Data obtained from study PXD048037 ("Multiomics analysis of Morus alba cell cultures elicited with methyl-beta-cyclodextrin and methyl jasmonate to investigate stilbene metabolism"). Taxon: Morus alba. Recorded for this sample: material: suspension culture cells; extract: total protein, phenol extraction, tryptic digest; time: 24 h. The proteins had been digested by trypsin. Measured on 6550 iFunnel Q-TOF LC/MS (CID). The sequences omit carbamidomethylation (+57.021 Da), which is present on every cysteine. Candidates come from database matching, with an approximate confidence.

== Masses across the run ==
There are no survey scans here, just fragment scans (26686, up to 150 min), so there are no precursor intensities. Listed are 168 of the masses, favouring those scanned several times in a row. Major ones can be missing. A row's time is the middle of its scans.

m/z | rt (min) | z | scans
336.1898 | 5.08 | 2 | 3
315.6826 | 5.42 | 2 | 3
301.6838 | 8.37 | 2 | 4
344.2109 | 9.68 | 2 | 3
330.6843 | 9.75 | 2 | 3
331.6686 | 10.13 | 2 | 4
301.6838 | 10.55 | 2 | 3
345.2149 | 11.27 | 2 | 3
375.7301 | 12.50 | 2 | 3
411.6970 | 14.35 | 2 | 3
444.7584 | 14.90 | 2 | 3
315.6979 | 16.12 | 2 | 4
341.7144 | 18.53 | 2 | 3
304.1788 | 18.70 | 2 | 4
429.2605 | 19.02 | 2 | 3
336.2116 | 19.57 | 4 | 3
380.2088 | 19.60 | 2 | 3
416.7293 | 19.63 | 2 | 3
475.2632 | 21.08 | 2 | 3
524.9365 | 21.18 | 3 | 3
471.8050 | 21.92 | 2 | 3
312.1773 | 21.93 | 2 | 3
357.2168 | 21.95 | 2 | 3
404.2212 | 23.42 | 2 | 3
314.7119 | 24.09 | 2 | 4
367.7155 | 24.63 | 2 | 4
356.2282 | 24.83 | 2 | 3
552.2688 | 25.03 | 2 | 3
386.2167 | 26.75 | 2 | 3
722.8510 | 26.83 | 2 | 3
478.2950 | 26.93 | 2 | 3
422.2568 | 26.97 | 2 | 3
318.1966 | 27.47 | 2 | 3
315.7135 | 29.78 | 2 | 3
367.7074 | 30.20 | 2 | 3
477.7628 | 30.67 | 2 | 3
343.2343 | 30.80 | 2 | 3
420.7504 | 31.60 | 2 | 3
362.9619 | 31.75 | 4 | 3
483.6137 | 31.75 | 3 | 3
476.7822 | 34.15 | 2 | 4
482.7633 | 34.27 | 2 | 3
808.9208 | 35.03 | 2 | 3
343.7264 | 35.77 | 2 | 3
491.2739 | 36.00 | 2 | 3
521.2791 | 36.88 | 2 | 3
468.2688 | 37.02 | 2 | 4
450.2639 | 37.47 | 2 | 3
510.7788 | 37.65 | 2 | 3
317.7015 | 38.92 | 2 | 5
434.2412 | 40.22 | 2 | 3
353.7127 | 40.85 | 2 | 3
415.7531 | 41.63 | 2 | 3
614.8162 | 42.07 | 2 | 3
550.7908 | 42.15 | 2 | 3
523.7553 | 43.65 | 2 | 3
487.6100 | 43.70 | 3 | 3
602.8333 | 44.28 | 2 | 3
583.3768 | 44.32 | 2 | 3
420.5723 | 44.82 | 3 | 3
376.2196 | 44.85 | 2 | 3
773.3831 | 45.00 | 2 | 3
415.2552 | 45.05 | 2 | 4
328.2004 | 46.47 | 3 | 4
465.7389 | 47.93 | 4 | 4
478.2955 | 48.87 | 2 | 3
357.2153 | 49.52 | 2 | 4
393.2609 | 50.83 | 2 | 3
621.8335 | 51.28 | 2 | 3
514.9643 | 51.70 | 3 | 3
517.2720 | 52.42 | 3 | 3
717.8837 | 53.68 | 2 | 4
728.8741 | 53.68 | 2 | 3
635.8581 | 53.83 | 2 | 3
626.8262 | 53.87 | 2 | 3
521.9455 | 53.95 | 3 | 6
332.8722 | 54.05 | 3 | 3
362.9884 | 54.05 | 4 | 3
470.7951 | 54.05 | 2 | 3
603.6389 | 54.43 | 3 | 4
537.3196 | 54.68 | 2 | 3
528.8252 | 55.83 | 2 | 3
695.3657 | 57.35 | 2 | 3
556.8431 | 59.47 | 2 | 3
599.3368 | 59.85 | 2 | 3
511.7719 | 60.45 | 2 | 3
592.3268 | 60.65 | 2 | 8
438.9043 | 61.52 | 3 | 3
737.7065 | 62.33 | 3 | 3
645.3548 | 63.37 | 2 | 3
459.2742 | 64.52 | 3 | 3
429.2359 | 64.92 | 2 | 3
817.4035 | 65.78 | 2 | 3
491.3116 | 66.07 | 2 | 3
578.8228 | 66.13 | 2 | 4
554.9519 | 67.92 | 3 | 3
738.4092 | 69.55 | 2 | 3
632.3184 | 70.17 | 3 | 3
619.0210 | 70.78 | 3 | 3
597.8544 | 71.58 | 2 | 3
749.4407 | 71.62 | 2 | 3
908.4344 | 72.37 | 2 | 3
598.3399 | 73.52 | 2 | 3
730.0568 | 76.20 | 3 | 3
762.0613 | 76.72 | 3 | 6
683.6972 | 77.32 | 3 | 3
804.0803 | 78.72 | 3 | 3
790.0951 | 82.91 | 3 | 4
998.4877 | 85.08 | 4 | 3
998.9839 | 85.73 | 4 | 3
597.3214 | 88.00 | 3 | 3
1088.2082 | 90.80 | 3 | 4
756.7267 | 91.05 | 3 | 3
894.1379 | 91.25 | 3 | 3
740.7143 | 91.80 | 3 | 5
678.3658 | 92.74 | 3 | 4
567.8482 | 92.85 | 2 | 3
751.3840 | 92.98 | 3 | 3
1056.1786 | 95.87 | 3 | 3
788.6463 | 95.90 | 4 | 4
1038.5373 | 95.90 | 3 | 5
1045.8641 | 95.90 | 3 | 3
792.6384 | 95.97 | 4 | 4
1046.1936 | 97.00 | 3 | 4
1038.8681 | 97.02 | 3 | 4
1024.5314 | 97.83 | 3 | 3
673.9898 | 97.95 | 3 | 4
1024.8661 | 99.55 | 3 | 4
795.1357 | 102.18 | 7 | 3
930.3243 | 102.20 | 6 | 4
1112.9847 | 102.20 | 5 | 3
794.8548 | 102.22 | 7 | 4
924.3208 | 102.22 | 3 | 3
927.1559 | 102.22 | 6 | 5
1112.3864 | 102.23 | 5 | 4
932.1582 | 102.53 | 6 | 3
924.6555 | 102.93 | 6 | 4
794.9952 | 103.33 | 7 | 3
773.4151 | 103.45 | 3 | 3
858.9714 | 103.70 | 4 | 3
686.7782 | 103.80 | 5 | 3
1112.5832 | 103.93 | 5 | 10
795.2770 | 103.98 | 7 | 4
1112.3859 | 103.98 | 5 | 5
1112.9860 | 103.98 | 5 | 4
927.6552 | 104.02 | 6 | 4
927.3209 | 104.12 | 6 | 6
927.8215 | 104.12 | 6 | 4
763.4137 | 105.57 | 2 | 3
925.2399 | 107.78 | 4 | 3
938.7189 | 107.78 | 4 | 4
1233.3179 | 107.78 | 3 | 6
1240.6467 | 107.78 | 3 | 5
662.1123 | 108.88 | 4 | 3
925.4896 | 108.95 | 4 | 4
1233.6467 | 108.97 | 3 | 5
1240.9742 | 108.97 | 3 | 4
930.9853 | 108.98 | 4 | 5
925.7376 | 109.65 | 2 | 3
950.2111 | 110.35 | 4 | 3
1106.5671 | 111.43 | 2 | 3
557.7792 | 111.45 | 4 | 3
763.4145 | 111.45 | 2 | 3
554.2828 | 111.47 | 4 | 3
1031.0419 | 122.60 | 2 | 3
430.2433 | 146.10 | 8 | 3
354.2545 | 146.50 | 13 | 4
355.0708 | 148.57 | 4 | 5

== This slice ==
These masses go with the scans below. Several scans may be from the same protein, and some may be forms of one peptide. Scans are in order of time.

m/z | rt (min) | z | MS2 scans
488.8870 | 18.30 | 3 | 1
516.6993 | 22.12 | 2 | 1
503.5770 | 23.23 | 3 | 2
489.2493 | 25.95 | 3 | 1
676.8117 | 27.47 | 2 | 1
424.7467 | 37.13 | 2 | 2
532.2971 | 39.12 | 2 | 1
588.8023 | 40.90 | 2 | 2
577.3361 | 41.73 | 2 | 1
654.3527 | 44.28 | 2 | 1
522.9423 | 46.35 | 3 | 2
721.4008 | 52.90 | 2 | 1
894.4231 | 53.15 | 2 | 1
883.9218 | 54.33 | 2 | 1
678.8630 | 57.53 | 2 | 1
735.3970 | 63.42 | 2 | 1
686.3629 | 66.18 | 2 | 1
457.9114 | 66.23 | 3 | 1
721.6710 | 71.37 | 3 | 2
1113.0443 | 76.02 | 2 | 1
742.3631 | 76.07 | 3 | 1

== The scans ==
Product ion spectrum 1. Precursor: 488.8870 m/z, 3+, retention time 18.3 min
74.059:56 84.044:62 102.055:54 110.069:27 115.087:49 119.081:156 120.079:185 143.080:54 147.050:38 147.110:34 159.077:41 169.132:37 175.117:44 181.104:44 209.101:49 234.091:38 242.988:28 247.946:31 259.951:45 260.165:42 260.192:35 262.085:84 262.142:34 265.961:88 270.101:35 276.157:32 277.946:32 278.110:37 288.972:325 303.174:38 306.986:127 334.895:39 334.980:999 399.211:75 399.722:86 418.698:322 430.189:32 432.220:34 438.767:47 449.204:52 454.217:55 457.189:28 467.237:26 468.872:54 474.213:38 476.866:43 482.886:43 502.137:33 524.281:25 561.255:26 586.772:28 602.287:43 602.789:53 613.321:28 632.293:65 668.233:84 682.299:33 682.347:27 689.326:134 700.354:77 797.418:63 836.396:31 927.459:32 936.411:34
Matches:
1. TCYNEPSSLHEK (99%)
Marked peaks:
74.059 y1^2+
84.044 imm E-H2O
102.055 imm E
110.069 imm H
147.110 y1
234.091 a2
262.085 b2
276.157 y2
399.211 y7^2+
482.886 precursor-H2O^3+
602.287 y10^2+
602.789 y10^2+ M+1
613.321 y5
668.233 b5
682.299 y11^2+
682.347 y6-H2O
700.354 y6
797.418 y7

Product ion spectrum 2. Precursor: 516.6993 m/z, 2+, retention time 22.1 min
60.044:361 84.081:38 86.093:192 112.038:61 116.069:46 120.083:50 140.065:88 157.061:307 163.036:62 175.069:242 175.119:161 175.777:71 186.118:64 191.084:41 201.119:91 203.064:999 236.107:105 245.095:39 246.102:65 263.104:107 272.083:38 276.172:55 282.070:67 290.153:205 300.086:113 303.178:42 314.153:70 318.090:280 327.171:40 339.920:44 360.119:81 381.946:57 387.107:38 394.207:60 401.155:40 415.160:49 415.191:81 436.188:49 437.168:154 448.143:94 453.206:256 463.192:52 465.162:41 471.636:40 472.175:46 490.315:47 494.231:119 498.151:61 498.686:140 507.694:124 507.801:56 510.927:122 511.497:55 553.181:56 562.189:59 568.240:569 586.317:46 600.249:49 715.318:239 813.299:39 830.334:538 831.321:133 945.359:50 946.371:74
Matches:
1. SDDFDYDR (99%)
Marked peaks:
60.044 a1
120.083 imm F
175.069 a2
175.119 y1
203.064 b2
263.104 int. DF
300.086 b3-H2O
318.090 b3
436.188 y3-NH3
437.168 a4
453.206 y3
465.162 b4
507.694 precursor-H2O^2+
562.189 b5-H2O
568.240 y4
715.318 y5
813.299 y6-NH3
830.334 y6
945.359 y7

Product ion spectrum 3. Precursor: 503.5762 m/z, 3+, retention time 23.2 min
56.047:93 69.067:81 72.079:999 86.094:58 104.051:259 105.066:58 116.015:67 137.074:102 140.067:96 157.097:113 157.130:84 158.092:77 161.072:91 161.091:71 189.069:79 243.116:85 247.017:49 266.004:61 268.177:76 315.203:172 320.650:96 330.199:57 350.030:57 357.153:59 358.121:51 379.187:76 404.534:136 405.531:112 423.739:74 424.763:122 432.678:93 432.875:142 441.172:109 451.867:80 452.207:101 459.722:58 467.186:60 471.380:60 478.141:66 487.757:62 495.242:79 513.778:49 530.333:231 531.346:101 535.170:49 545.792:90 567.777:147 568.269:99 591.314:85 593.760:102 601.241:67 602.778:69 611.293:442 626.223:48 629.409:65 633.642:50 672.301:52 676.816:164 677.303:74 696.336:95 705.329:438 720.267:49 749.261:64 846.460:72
Matches:
1. VGMSCQGCVGAVKR (99%)
Marked peaks:
72.079 imm V
104.051 imm M
157.097 b2
158.092 y1-NH3
161.072 int. GM-CO
189.069 int. GM
315.203 y6^2+
357.153 b4-H2O
423.739 y8^2+
487.757 y9^2+
530.333 y5
567.777 y10^2+
602.778 y11-NH3^2+
611.293 y11^2+
629.409 y6
676.816 y12^2+
705.329 y13^2+
720.267 b7
846.460 y8

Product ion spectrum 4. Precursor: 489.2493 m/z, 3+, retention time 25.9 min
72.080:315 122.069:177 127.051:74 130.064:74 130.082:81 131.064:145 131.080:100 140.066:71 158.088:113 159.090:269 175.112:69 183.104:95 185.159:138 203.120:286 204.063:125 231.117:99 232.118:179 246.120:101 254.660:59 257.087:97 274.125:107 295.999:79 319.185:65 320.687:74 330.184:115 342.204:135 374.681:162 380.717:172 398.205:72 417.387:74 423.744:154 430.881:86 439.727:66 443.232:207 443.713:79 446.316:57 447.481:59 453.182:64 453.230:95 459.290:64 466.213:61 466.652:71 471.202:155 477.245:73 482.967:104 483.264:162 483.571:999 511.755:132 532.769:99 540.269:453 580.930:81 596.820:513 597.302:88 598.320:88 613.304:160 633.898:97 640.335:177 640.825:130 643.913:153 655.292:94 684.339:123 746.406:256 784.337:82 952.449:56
Matches:
1. WSIGHSDGTRPPR (99%)
Marked peaks:
159.090 imm W
246.120 a2
342.204 y6^2+
443.232 y8^2+
471.202 b9^2+
483.571 precursor-NH3^3+
511.755 y9^2+
540.269 y10^2+
596.820 y11^2+
640.335 y12^2+

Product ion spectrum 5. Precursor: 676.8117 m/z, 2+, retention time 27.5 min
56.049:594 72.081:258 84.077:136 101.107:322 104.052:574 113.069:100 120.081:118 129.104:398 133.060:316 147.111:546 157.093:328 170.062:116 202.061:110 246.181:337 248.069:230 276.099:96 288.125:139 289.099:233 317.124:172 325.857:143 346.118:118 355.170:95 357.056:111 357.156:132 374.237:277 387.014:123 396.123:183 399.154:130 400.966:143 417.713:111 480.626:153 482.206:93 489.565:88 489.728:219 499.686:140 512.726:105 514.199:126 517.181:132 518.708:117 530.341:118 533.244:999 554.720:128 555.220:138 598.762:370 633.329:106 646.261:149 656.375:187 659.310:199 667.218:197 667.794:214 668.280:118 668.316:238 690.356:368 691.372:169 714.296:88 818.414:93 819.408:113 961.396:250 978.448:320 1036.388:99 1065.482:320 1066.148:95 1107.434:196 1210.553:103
Relative to scan 3, this peptide measures about 156.10 Da lighter. Moved by the same mass, divided by the ion's charge: that scan's y5 to 374.237 (y4 here), y8 to 690.356 (y7 here), y10^2+ to 489.728 (y9^2+ here), y11^2+ to 533.244 (y10^2+ here), y12^2+ to 598.762 (y11^2+ here).
Matches:
1. VGMSCQGCVGAVK (99%)
Marked peaks:
72.081 imm V
101.107 imm K
104.052 imm M
129.104 a2
147.111 y1
246.181 y2
248.069 int. SC
276.099 int. GMS
317.124 int. GCV
346.118 int. CQG
357.156 b4-H2O
374.237 y4
489.728 y9^2+
517.181 b5-H2O
533.244 y10^2+
598.762 y11^2+
633.329 y6
667.794 precursor-H2O^2+
690.356 y7
818.414 y8
978.448 y9
1036.388 b10
1065.482 y10
1107.434 b11

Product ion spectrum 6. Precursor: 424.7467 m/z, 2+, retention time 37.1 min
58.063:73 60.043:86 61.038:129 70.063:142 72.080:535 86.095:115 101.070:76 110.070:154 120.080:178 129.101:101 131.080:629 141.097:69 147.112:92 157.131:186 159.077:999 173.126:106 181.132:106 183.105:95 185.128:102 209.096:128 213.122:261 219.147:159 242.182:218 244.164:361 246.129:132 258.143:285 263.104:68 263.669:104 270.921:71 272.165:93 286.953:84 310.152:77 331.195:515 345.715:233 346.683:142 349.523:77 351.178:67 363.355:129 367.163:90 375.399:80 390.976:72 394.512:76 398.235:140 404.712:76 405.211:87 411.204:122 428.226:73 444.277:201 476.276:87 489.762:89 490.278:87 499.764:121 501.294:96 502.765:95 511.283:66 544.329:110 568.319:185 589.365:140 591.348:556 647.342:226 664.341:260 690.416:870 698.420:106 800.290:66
Matches:
1. SAVFLSPK (99%)
Marked peaks:
60.043 a1
70.063 imm P
72.080 imm V
86.095 imm L/I
120.080 imm F
129.101 y1-H2O
131.080 a2
147.112 y1
159.077 b2
244.164 y2
258.143 b3
331.195 y3
345.715 y6^2+
405.211 b4
444.277 y4
591.348 y5
690.416 y6

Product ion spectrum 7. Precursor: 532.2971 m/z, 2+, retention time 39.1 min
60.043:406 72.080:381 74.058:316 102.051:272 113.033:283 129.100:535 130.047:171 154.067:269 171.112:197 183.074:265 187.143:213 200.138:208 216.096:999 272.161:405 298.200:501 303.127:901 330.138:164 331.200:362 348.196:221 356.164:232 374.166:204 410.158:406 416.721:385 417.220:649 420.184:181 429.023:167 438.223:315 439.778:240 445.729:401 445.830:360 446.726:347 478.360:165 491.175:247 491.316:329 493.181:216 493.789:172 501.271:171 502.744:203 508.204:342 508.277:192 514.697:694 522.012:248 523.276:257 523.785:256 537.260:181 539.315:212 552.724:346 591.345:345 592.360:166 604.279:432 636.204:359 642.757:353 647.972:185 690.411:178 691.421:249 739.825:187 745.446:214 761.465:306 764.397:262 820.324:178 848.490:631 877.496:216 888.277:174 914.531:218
Compared with scan 6, this peptide measures about 215.10 Da heavier. Shared peaks include scan 6's y3, y5 and y6.
Matches:
1. TNSAVFLSPK (99%)
Marked peaks:
60.043 imm S
72.080 imm V
74.058 imm T
129.100 y1-H2O
216.096 b2
303.127 b3
331.200 y3
356.164 b4-H2O
374.166 b4
523.276 precursor-H2O^2+
523.785 precursor-NH3^2+
591.345 y5
690.411 y6
761.465 y7
848.490 y8

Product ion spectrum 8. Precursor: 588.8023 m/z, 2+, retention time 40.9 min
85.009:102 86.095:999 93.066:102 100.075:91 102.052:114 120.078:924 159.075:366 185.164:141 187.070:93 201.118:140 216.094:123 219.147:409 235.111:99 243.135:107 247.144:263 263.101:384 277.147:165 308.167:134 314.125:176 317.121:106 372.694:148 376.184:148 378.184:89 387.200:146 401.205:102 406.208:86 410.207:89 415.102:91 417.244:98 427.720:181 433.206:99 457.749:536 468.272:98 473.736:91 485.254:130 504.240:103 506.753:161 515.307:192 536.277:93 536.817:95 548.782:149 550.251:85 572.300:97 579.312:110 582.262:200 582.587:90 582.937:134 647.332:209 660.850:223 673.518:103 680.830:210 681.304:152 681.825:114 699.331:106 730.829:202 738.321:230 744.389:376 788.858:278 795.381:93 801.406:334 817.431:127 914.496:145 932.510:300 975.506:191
Matches:
1. FDLGPGSVQEK (90%)
Marked peaks:
86.095 imm L/I
120.078 imm F
263.101 b2
372.694 y7^2+
376.184 b3
401.205 y8^2+
433.206 b4
457.749 y9^2+
506.753 y10-NH3^2+
572.300 y5-H2O
647.332 y6
744.389 y7
801.406 y8
914.496 y9

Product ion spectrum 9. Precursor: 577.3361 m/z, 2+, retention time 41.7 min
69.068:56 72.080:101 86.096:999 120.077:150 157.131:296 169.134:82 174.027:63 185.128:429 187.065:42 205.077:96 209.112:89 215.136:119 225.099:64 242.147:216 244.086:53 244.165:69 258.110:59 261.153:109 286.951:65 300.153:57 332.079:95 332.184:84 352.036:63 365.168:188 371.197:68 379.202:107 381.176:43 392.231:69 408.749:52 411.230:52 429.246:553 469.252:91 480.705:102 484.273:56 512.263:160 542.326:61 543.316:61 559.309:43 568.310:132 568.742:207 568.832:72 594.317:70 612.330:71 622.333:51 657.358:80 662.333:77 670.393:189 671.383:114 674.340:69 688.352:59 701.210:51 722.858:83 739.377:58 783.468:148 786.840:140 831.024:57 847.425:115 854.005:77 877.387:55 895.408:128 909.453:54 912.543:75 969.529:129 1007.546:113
Matches:
1. IAGEIQLPANK (99%)
Marked peaks:
86.096 imm L/I
157.131 a2
185.128 b2
242.147 b3
261.153 y2
300.153 int. GEI
371.197 b4
392.231 y7^2+
411.230 y4-H2O
429.246 y4
484.273 b5
542.326 y5
594.317 b6-H2O
612.330 b6
670.393 y6
783.468 y7
969.529 y9
1007.546 b10

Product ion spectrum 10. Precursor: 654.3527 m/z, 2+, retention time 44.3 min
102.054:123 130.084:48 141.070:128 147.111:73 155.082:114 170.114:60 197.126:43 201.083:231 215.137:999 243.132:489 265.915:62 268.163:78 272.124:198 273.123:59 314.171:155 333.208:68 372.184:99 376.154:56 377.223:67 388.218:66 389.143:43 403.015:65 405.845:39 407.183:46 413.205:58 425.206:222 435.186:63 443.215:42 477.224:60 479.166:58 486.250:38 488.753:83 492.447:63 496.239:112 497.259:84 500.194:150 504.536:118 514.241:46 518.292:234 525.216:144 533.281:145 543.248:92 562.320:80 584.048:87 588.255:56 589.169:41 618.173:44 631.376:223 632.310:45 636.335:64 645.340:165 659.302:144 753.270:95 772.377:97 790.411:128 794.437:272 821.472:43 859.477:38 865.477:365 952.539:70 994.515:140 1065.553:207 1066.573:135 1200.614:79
Matches:
1. EIAEAYLGQSVK (90%)
Marked peaks:
102.054 a1
130.084 y1-NH3
147.111 y1
215.137 a2
243.132 b2
272.124 int. AEA
314.171 b3
333.208 y3
372.184 int. GQSV
425.206 b4-H2O
435.186 int. AEAY
443.215 b4
486.250 a5
488.753 y9-H2O^2+
496.239 b5-H2O
514.241 b5
518.292 y5
533.281 y10^2+
631.376 y6
645.340 precursor-H2O^2+
659.302 b6-H2O
772.377 b7-H2O
790.411 b7
794.437 y7
865.477 y8
994.515 y9
1065.553 y10

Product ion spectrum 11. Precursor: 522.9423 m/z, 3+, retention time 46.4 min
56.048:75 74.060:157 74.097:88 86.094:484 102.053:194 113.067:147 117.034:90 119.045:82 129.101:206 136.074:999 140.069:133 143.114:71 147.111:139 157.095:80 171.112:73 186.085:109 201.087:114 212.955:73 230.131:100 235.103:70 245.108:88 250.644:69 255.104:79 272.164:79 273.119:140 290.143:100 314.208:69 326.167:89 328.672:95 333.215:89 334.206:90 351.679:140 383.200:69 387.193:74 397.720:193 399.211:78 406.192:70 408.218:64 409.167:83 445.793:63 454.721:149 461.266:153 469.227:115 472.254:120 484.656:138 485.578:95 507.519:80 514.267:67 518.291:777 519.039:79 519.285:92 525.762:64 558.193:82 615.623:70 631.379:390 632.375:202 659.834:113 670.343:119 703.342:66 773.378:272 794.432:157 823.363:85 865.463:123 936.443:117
Against scan 10, the neutral mass is about 259.11 Da heavier. Recurring here: that scan's y1, y3, y5, y6, y7 and y8.
Matches:
1. MKEIAEAYLGQSVK (99%)
Marked peaks:
74.060 y1^2+
86.094 imm L/I
102.053 imm E
129.101 y1-H2O
136.074 imm Y
147.111 y1
171.112 int. LG
186.085 int. GQ
201.087 int. AE
235.103 int. AY
250.644 y5-H2O^2+
255.104 int. GQS-H2O
273.119 int. GQS
333.215 y3
351.679 b6^2+
387.193 b7^2+
397.720 y7^2+
461.266 y4
518.291 y5
631.379 y6
773.378 b7
794.432 y7
865.463 y8
936.443 b8

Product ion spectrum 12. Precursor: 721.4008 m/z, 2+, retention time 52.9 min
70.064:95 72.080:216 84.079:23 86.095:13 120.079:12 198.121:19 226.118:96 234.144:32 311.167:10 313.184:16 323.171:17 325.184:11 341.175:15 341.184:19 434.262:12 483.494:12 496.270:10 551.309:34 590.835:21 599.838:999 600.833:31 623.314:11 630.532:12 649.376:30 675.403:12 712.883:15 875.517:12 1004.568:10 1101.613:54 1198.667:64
Matches:
1. GSVPPETVLQTVSK (99%)
Marked peaks:
70.064 imm P
72.080 imm V
86.095 imm L/I
226.118 b3-H2O
234.144 y2
323.171 b4-H2O
341.184 b4
434.262 y4
551.309 y10^2+
590.835 y11-H2O^2+
599.838 y11^2+
649.376 y12^2+
675.403 y6
712.883 precursor-NH3^2+
875.517 y8
1004.568 y9
1101.613 y10
1198.667 y11

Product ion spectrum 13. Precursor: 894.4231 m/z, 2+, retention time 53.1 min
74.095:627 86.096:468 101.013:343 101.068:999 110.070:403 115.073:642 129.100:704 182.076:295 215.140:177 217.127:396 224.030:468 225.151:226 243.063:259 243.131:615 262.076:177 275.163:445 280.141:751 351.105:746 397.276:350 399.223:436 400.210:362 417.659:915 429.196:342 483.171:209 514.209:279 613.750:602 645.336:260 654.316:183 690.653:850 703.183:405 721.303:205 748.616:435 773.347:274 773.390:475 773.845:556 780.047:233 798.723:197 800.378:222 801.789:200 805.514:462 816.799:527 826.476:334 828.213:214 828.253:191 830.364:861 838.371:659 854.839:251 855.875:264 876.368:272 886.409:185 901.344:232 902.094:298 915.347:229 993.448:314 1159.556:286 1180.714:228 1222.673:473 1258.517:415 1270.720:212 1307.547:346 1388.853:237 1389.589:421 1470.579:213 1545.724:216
Matches: no reliable match

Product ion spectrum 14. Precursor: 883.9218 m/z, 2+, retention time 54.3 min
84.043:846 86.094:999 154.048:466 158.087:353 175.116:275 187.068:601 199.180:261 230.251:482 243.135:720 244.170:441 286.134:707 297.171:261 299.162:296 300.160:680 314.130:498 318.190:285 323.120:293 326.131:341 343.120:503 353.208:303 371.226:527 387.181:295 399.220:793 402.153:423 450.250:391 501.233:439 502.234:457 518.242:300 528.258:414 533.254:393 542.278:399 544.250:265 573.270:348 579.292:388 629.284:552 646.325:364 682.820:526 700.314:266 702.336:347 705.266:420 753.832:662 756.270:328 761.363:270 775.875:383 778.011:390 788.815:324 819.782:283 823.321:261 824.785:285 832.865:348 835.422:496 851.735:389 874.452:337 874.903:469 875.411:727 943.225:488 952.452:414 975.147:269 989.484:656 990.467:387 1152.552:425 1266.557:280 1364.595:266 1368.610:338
Matches:
1. LEGVESYDIDIEQQ(deam)K (85%)
2. LEGVESYDIDIEQ(deam)QK (15%)
The site of the modification is ambiguous.
Marked peaks for the leading candidate:
84.043 imm E-H2O
86.094 imm L/I
243.135 b2
300.160 b3
371.226 a4
387.181 y3-NH3
399.220 b4
528.258 b5
533.254 y4
761.363 y6
874.452 y7
874.903 precursor-H2O^2+
875.411 precursor-NH3^2+
989.484 y8
1152.552 y9
1368.610 y11

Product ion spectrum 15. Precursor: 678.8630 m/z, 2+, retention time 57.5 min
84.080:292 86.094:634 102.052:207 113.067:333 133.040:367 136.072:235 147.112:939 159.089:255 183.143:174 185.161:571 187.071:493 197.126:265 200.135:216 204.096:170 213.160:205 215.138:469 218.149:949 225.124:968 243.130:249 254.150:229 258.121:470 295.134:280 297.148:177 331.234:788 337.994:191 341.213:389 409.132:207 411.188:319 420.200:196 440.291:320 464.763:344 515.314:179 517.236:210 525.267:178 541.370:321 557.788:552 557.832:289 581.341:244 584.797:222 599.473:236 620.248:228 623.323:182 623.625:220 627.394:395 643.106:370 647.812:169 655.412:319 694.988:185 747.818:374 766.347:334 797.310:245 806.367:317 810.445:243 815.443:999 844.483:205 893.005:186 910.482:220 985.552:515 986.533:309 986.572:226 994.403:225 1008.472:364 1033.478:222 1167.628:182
Matches:
1. ELEGLCNPIIAK (99%)
Marked peaks:
84.080 imm K-NH3
86.094 imm L/I
147.112 y1
215.138 a2
218.149 y2
225.124 b2-H2O
243.130 b2
331.234 y3
411.188 b4-H2O
464.763 y8^2+
541.370 y5
655.412 y6
815.443 y7
985.552 y9
1008.472 b9-H2O

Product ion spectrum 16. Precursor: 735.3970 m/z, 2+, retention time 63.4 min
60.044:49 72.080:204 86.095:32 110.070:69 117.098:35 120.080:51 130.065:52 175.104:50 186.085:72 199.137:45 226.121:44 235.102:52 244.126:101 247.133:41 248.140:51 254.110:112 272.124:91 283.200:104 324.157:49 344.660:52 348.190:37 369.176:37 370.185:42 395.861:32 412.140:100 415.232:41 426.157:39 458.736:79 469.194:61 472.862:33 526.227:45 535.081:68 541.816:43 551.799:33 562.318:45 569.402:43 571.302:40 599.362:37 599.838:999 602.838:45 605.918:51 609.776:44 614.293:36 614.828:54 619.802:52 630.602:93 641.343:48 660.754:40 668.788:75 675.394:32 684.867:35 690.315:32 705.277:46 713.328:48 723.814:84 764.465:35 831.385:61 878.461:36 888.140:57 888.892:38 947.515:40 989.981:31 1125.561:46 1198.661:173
Matches: no reliable match

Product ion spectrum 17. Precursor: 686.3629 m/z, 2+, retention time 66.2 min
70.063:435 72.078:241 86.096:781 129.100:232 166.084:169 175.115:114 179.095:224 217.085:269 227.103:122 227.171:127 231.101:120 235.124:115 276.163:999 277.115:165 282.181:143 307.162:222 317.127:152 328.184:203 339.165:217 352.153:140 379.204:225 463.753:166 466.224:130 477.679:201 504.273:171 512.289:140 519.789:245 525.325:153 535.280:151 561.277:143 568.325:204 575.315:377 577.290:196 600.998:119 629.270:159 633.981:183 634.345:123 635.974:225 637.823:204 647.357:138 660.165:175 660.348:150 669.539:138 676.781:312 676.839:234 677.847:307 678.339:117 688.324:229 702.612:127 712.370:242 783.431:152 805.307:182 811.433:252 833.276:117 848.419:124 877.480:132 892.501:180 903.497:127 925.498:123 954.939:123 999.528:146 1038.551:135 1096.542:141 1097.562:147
Matches:
1. WFLNVHAIDTR (99%)
Marked peaks:
72.078 imm V
86.096 imm L/I
175.115 y1
276.163 y2
504.273 y4
519.789 y9^2+
561.277 b4
575.315 y5
660.348 b5
677.847 precursor-NH3^2+
712.370 y6
811.433 y7
925.498 y8
1038.551 y9
1096.542 b9

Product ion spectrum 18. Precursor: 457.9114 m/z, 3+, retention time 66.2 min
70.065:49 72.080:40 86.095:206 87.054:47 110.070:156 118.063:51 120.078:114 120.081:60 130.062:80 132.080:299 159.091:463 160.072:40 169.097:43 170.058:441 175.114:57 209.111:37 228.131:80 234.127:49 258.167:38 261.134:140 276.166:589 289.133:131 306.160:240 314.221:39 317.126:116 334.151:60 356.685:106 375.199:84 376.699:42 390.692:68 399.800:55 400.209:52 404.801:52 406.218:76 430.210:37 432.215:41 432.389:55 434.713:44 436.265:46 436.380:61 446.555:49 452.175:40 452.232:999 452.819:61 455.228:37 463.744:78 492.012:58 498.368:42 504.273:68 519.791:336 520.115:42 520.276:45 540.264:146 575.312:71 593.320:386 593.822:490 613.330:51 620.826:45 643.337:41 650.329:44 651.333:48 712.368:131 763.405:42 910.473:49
Same neutral mass as scan 17, at another charge and at about the same time. Recurring here: scan 17's y1, y2, y4, y5, y6 and y9^2+.
Matches:
1. WFLNVHAIDTR (99%)
Marked peaks:
72.080 imm V
86.095 imm L/I
87.054 imm N
110.070 imm H
120.081 imm F
159.091 imm W
175.114 y1
228.131 int. LN
276.166 y2
306.160 a2
334.151 b2
356.685 y6^2+
375.199 int. FLN
390.692 b6-NH3^2+
406.218 y7^2+
452.232 precursor-NH3^3+
504.273 y4
519.791 y9^2+
540.264 b9-NH3^2+
575.312 y5
593.320 y10^2+
593.822 y10^2+ M+1
712.368 y6

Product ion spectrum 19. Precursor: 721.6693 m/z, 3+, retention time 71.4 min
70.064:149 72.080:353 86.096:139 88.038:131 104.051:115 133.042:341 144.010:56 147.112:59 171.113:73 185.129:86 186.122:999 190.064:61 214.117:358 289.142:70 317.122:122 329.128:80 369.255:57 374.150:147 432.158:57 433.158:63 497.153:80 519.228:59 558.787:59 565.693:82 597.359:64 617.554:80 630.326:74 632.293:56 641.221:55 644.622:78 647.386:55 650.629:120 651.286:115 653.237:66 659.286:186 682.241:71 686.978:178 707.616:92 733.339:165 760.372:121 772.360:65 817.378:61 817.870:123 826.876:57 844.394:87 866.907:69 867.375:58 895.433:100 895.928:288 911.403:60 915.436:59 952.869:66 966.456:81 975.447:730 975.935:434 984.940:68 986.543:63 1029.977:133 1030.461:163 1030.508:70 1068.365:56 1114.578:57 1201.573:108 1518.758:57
Matches:
1. NVCGVDSMVSTVAALHMEDK (99%)
Marked peaks:
72.080 imm V
86.096 imm L/I
88.038 imm D
104.051 imm M
133.042 imm C(cam)
147.112 y1
171.113 int. VA
185.129 int. AL
186.122 a2
214.117 b2
374.150 b3
650.629 y18^3+
659.286 y5
772.360 y6
817.378 y15^2+
866.907 y16^2+
895.433 y17^2+
966.456 y18-H2O^2+
975.447 y18^2+
1114.578 y10
1201.573 y11
1518.758 y14

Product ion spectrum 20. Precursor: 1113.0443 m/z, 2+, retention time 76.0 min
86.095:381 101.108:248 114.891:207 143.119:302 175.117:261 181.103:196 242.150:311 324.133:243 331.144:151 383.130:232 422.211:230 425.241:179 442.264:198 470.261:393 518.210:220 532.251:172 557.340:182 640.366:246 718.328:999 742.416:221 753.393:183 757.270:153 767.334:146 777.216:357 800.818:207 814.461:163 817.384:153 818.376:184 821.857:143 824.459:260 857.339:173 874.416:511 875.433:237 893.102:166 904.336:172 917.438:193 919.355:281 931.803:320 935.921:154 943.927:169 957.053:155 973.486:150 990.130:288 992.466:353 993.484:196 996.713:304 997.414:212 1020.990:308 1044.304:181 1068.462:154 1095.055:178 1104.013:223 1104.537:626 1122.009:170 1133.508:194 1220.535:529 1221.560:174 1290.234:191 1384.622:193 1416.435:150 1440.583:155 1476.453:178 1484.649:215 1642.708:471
Matches:
1. AIGIDLGTTYSCVGVWQNDR (99%)
Marked peaks:
86.095 imm L/I
175.117 y1
242.150 b3
442.264 a5
470.261 b5
532.251 y4
640.366 b7
718.328 y5
817.384 y6
821.857 y14^2+
824.459 b9-H2O
874.416 y7
935.921 y16^2+
973.486 y8
992.466 y17^2+
1020.990 y18^2+
1104.013 precursor-H2O^2+
1104.537 precursor-NH3^2+
1133.508 y9
1220.535 y10
1484.649 y12
1642.708 y14

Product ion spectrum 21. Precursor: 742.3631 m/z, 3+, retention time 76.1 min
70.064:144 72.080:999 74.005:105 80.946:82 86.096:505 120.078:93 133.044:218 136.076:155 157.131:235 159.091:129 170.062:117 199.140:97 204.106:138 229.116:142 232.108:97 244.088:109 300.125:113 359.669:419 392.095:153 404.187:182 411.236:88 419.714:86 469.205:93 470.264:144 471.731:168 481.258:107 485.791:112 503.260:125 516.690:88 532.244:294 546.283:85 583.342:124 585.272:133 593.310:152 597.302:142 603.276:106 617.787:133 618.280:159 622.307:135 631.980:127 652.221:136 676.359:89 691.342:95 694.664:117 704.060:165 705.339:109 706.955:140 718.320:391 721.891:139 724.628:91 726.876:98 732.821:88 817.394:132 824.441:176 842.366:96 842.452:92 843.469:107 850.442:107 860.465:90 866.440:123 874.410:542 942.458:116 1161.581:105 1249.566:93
Same neutral mass as scan 20, in a different charge state and at about the same time. Shared peaks include that scan's b5, y4, y5, y6 and y7.
Matches:
1. AIGIDLGTTYSCVGVWQNDR (90%)
Marked peaks:
72.080 imm V
86.096 imm L/I
133.044 imm C(cam)
136.076 imm Y
157.131 a2
159.091 imm W
229.116 int. ID
359.669 y5^2+
404.187 y3
470.264 b5
532.244 y4
583.342 b6
718.320 y5
817.394 y6
824.441 b9-H2O
842.452 b9
874.410 y7

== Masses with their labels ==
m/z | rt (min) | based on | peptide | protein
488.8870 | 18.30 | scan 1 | TCYNEPSSLHEK | Hsp70-binding protein 1 (W9RWP5)
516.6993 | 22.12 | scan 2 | SDDFDYDR | Pro-resilin (W9QPR4)
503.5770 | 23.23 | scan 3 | VGMSCQGCVGAVKR | Copper transport protein ATOX1 (W9QGD7)
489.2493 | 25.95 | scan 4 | WSIGHSDGTRPPR | Hsp70-binding protein 1 (W9RWP5)
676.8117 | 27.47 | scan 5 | VGMSCQGCVGAVK | Copper transport protein ATOX1 (W9QGD7)
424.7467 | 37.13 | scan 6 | SAVFLSPK | Stress up-regulated Nod 19 protein (W9RAG4)
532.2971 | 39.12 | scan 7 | TNSAVFLSPK | a variant or close relative of Stress up-regulated Nod 19 protein (W9RAG4)
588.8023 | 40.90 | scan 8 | FDLGPGSVQEK | Stress up-regulated Nod 19 protein (W9RAG4)
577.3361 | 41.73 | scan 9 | IAGEIQLPANK | Putative splicing factor 3A subunit 1 (W9SAG2)
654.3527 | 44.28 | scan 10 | EIAEAYLGQSVK | Heat shock 70 kDa protein (W9QV79)
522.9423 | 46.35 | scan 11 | MKEIAEAYLGQSVK | Heat shock 70 kDa protein (W9QV79)
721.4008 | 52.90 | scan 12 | GSVPPETVLQTVSK | Copper transport protein ATOX1 (W9QGD7)
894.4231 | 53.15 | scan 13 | not assigned | -
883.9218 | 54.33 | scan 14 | LEGVESYDIDIEQQ(deam)K (site uncertain) | Copper transport protein ATOX1 (W9QGD7)
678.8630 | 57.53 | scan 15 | ELEGLCNPIIAK | Heat shock 70 kDa protein (W9QV79)
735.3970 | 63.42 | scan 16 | not assigned | -
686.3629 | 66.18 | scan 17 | WFLNVHAIDTR | Stress up-regulated Nod 19 protein (W9RAG4)
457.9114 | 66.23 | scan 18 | WFLNVHAIDTR | Stress up-regulated Nod 19 protein (W9RAG4)
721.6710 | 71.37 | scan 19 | NVCGVDSMVSTVAALHMEDK | Cysteine proteinase 15A (W9S1N3)
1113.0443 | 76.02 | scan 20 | AIGIDLGTTYSCVGVWQNDR | Heat shock 70 kDa protein (W9QV79)
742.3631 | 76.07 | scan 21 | AIGIDLGTTYSCVGVWQNDR | Heat shock 70 kDa protein (W9QV79)

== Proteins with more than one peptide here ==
- Scans 1 and 4: 2 peptides of Hsp70-binding protein 1 (L484_009458, W9RWP5, Morus notabilis). These scans cover residues 14-26 and 307-318 of its 397 residues.
- Scans 3, 5, 12 and 14: 4 peptides of Copper transport protein ATOX1 (L484_018316, W9QGD7, Morus notabilis). These scans cover residues 9-22, 27-41 and 46-59 of its 106 residues.
- Scans 6, 7, 8, 17 and 18: 4 peptides of Stress up-regulated Nod 19 protein (L484_011610, W9RAG4, Morus notabilis) or of its close relatives.
- Scans 10, 11, 15, 20 and 21: 4 peptides of Heat shock 70 kDa protein (L484_018081, W9QV79, Morus notabilis). These scans cover residues 9-28, 131-144 and 604-615 of its 656 residues.